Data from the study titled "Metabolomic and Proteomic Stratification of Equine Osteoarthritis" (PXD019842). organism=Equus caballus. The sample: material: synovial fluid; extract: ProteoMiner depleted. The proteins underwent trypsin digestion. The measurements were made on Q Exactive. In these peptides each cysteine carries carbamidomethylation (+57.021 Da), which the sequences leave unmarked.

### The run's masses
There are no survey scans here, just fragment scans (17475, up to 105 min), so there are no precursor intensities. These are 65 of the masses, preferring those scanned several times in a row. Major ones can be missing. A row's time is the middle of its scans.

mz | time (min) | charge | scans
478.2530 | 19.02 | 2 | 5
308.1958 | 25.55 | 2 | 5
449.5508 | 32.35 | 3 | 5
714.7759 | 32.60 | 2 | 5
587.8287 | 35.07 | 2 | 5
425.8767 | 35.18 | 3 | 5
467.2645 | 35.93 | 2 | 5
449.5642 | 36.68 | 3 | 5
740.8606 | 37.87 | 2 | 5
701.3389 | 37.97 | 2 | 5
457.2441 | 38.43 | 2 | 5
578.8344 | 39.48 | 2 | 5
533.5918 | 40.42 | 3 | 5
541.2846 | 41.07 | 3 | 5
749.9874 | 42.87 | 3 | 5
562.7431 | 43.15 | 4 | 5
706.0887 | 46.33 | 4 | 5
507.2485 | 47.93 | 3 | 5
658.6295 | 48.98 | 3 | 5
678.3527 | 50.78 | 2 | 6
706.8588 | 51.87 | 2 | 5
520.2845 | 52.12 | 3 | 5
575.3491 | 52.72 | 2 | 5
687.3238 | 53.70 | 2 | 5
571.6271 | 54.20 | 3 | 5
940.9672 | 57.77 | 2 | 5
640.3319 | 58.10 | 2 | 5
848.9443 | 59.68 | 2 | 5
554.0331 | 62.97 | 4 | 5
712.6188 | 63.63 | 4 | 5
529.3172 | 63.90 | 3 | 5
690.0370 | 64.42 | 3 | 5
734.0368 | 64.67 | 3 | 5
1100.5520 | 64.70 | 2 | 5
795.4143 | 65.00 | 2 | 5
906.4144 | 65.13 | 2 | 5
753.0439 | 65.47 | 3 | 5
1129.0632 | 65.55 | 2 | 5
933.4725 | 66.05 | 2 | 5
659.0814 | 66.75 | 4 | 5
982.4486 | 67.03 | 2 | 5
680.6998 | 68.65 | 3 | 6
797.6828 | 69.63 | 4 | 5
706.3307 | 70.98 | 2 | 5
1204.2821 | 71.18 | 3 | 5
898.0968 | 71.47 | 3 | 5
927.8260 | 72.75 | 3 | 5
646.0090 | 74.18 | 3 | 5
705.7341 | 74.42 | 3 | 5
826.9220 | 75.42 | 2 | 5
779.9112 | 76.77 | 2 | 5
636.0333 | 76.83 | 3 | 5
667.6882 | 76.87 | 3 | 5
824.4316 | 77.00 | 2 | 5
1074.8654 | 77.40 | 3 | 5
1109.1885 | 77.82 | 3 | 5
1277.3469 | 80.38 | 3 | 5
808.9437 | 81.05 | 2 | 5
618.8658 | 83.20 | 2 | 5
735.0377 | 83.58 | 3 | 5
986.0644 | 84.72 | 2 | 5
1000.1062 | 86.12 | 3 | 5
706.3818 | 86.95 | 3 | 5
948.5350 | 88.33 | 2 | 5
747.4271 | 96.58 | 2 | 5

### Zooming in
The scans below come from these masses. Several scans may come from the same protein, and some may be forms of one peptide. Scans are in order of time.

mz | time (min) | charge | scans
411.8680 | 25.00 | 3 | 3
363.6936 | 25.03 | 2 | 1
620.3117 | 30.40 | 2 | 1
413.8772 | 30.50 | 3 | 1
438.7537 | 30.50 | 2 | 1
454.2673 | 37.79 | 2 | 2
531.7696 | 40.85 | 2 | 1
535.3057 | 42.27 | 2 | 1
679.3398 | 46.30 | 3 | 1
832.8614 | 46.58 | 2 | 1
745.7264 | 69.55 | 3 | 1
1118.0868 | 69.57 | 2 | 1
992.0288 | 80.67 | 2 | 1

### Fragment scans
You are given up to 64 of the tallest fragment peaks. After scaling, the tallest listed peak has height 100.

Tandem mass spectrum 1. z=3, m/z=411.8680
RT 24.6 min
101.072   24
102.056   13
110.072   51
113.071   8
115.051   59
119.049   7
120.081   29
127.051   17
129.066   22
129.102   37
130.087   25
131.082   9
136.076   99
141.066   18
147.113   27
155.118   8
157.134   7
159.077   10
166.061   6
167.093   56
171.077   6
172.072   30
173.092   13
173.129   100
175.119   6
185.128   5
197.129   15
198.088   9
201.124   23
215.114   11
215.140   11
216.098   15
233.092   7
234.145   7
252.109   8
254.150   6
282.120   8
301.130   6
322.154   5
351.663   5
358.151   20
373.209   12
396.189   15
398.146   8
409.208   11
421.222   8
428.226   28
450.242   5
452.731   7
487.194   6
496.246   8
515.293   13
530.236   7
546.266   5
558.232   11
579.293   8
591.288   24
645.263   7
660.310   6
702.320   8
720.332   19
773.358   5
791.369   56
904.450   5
Peak assignments: none
Sequence: no reliable match

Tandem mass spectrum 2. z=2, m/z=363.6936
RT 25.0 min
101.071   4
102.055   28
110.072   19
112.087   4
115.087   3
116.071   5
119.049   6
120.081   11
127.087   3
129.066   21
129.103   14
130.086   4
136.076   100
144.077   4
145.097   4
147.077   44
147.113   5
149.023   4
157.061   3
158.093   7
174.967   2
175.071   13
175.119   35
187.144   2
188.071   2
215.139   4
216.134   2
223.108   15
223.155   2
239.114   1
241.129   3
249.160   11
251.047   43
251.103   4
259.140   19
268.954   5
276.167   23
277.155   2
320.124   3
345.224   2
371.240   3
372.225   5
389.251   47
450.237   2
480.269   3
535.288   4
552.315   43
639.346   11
Peak assignments: none
Sequence: unknown

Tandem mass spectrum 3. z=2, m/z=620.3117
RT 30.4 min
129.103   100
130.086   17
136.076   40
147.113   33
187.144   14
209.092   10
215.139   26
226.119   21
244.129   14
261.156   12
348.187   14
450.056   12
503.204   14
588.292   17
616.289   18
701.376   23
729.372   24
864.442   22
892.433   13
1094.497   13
Peak assignments:
147.113: y1 +K
261.156: y2 +N
348.187: y3 +S
503.204: b4
616.289: b5 +I
729.372: b6 +I
892.433: b7 +Y
129.103: y1-18
130.086: y1-17
244.129: y2-17
588.292: a5
701.376: a6
864.442: a7
136.076: immonium Y
Sequence: RGECIIYSNK
Confidence: 0.99
Protein: Afamin (AFM, F7B3I5)

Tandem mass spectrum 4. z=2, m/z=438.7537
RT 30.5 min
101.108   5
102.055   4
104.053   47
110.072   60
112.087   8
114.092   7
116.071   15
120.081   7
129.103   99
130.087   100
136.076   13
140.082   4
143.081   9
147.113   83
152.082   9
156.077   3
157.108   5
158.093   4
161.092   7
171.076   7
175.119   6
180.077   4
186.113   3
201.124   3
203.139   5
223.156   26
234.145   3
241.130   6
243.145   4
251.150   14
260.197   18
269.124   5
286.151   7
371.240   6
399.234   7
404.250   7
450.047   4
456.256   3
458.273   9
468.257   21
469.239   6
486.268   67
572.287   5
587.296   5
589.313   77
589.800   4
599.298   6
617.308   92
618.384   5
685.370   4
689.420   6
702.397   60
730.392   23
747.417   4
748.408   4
Peak assignments:
147.113: y1 +K
260.197: y2 +L
286.151: b2 +RE
399.234: b3 +I
486.268: b4 +S
617.308: b5 +M
730.392: b6 +L
129.103: y1-18
130.087: y1-17
269.124: b2-17
468.257: b4-18
469.239: b4-17
599.298: b5-18
371.240: a3
458.273: a4
589.313: a5
702.397: a6
201.124: internal IS
101.108: immonium K
102.055: immonium E
104.053: immonium M
112.087: immonium R-17
Sequence: REISMLK
Confidence: 0.98
Protein: Thiol proteinase inhibitor (KNG1, A0A5F5PUE2)

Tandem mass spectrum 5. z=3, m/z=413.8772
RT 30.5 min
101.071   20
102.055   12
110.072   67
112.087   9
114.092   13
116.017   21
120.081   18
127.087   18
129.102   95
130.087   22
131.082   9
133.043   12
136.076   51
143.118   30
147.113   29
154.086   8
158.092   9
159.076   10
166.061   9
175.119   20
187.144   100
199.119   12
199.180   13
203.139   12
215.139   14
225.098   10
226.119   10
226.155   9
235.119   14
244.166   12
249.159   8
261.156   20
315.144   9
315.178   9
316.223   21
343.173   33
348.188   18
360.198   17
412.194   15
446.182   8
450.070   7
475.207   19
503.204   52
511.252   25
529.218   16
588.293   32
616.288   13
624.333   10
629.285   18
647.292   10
The same neutral mass as scan 3, in a different charge state and at about the same time. Shared peaks include scan 3's b4, b5, y1, y2 and y3.
Peak assignments:
147.113: y1 +K
261.156: y2 +N
131.082: y2^2
348.188: y3 +S
511.252: y4 +Y
624.333: y5 +I
343.173: b3 +RGE
503.204: b4 +C
616.288: b5 +I
129.102: y1-18
130.087: y1-17
315.178: a3
475.207: a4
588.293: a5
102.055: immonium E
112.087: immonium R-17
133.043: immonium C(cam)
136.076: immonium Y
Sequence: RGECIIYSNK
Confidence: 0.99
Protein: Afamin (AFM, F7B3I5)

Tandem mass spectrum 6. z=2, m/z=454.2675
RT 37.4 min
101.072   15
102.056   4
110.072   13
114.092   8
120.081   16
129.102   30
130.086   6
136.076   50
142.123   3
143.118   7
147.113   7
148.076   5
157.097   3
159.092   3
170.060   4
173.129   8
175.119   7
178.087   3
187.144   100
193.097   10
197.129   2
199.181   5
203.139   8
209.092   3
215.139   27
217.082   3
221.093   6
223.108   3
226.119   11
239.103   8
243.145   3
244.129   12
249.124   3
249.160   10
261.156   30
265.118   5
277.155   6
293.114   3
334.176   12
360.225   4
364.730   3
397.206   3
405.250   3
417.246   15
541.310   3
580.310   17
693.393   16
Peak assignments:
147.113: y1 +K
261.156: y2 +N
360.225: y3 +V
417.246: y4 +G
580.310: y5 +Y
693.393: y6 +I
215.139: b2 +TL
129.102: y1-18
130.086: y1-17
243.145: y2-18
244.129: y2-17
197.129: b2-18
187.144: a2
157.097: internal GV
193.097: internal YG-28
221.093: internal YG
249.160: internal IY-28
277.155: internal IY
334.176: internal IYG
136.076: immonium Y
Sequence: TLIYGVNK
Confidence: 0.99
Protein: a variant or close relative of Immmunoglobulin lambda light chain variable region (IGL, A0A0A1E6F4)

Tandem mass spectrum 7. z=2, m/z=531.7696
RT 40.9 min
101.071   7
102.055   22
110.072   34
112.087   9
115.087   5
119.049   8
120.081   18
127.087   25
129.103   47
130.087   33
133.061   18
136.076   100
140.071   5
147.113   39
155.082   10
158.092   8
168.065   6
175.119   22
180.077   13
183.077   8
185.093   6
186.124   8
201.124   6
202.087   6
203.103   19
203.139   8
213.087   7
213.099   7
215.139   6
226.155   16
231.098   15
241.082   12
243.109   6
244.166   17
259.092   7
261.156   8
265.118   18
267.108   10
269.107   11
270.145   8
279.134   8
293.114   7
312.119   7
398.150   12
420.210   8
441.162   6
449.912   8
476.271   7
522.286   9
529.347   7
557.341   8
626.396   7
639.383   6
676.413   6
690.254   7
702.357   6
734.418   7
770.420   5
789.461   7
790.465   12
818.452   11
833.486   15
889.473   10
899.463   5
Peak assignments:
147.113: y1 +K
639.383: y5
770.420: y6 +M
899.463: y7 +E
293.114: b2 +YE
690.254: b5 +MHE
129.103: y1-18
130.087: y1-17
265.118: a2
398.150: internal EMH
102.055: immonium E
110.072: immonium H
136.076: immonium Y
Sequence: YEMHELLK
Confidence: 0.98
Protein: Serpin family A member 10 (SERPINA10, A0A5F5Q4D2)
Likely interfering peptide: RDYPLGLAR/2 at m/z 530.80, with y1 175.119, y5 529.347, y6 626.396, b6 702.357, y7 789.461

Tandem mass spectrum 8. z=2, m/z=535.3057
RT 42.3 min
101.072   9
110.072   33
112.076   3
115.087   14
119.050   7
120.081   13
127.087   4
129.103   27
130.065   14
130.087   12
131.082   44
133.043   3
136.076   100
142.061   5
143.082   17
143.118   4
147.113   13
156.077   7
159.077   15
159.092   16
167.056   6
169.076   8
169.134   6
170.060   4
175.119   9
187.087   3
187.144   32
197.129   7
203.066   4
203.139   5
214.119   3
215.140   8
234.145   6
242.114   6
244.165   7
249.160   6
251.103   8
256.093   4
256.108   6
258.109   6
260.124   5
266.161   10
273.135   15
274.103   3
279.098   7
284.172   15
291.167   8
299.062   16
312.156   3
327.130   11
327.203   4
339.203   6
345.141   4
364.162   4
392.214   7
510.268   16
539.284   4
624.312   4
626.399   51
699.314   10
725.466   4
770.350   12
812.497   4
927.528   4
Peak assignments:
175.119: y1 +R
626.399: y5
725.466: y6 +V
812.497: y7 +S
927.528: y8 +D
143.082: b2 +AA
258.109: b3 +D
345.141: b4 +S
327.130: b4-18
115.087: a2
101.072: immonium Q
Sequence: AADSVPLQLR
Confidence: 0.99
Protein: Apolipoprotein M (APOM, A0A9L0SLS8)

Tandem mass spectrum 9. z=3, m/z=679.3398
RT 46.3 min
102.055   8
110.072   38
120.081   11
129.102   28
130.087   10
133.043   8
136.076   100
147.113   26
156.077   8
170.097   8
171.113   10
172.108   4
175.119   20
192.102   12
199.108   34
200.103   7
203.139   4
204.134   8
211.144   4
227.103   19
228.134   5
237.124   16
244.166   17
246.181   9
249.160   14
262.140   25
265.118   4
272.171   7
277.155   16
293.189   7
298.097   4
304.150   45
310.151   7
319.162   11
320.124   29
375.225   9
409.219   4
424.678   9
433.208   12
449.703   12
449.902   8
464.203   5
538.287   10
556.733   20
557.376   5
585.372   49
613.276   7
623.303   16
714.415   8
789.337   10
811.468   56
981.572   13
Peak assignments:
175.119: y1 +R
585.372: y5
293.189: y5^2
714.415: y6 +E
811.468: y7 +P
981.572: y9 +GL
265.118: b2 +YT
789.337: b6
556.733: b9^2 +HEG
613.276: b10^2 +L
237.124: a2
171.113: internal GL
199.108: internal PE-28
211.144: internal LP
227.103: internal PE
228.134: internal VQ
298.097: internal CH
102.055: immonium E
110.072: immonium H
133.043: immonium C(cam)
136.076: immonium Y
Sequence: YTCHVQHEGLPEPVTLR
Confidence: 0.99
Protein: a variant or close relative of Ig-like domain-containing protein (A0A3Q2HJE2)

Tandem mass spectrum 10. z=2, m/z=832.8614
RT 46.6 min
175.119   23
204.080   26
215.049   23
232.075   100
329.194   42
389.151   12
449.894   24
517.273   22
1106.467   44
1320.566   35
Peak assignments:
175.119: y1 +R
329.194: y3 +PG
517.273: y5 +TS
1106.467: y9
1320.566: y11 +DV
232.075: b2 +AC
204.080: a2
389.151: internal CID
Sequence: ACIDVNECWTSPGR
Confidence: 0.90
Protein: Fibulin-2 (FBLN2, F6YCN2)

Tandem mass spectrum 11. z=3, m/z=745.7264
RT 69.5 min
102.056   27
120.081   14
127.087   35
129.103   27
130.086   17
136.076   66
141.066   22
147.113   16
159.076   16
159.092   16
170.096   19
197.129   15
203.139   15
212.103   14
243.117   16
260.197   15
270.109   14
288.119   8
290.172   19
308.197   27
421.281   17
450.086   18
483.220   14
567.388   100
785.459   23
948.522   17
Peak assignments:
147.113: y1 +K
260.197: y2 +I
567.388: y5 +PPI
785.459: y7 +SM
948.522: y8 +Y
159.076: b2 +GT
288.119: b3 +E
129.103: y1-18
130.086: y1-17
141.066: b2-18
270.109: b3-18
483.220: b6-18
308.197: internal PPI
421.281: internal PPII
102.056: immonium E
136.076: immonium Y
Sequence: GTEAAAGTLTEITAYSMPPIIK
Confidence: 0.90
Protein: Serpin family A member 10 (SERPINA10, A0A5F5Q4D2)

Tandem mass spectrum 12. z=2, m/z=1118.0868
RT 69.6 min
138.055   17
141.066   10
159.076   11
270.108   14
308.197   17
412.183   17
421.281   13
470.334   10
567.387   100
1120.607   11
Peak assignments:
470.334: y4
567.387: y5 +P
1120.607: y10
159.076: b2 +GT
141.066: b2-18
270.108: b3-18
412.183: b5-18
308.197: internal PPI
421.281: internal PPII
Sequence: GTEAAAGTLTEITAYSMPPIIK
Confidence: 0.60
Protein: Serpin family A member 10 (SERPINA10, A0A5F5Q4D2), if the peptide is right

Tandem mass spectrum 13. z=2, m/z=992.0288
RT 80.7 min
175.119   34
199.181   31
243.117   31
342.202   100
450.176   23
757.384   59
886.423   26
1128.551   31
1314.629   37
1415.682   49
Peak assignments:
175.119: y1 +R
757.384: y7
886.423: y8 +E
1128.551: y10 +EL
1314.629: y11 +W
1415.682: y12 +T
342.202: b3 +LLD
199.181: a2
Sequence: LLDLITWELEPEGALDR
Confidence: 0.90
Protein: Dickkopf-related protein 3 (DKK3, F6WE78)

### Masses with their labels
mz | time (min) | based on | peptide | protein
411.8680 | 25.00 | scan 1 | unassigned | -
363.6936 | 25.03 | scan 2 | unassigned | -
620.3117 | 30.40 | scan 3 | RGECIIYSNK | AFM
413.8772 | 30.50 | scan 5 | RGECIIYSNK | AFM
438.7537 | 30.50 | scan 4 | REISMLK | KNG1
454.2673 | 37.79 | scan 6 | TLIYGVNK | a variant or close relative of IGL
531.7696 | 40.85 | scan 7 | YEMHELLK | SERPINA10
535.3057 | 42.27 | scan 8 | AADSVPLQLR | APOM
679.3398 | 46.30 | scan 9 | YTCHVQHEGLPEPVTLR | a variant or close relative of Ig-like domain-containing protein (A0A3Q2HJE2)
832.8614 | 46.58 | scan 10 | ACIDVNECWTSPGR | FBLN2
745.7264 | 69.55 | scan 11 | GTEAAAGTLTEITAYSMPPIIK | SERPINA10
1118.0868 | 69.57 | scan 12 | GTEAAAGTLTEITAYSMPPIIK (uncertain) | SERPINA10, if the peptide is right
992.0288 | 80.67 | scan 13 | LLDLITWELEPEGALDR | DKK3

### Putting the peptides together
- Scans 7 and 11: 2 peptides of Serpin family A member 10 (SERPINA10, A0A5F5Q4D2). These scans cover residues 378-385 and 426-447 of its 476 residues. Scan 12 may belong here too.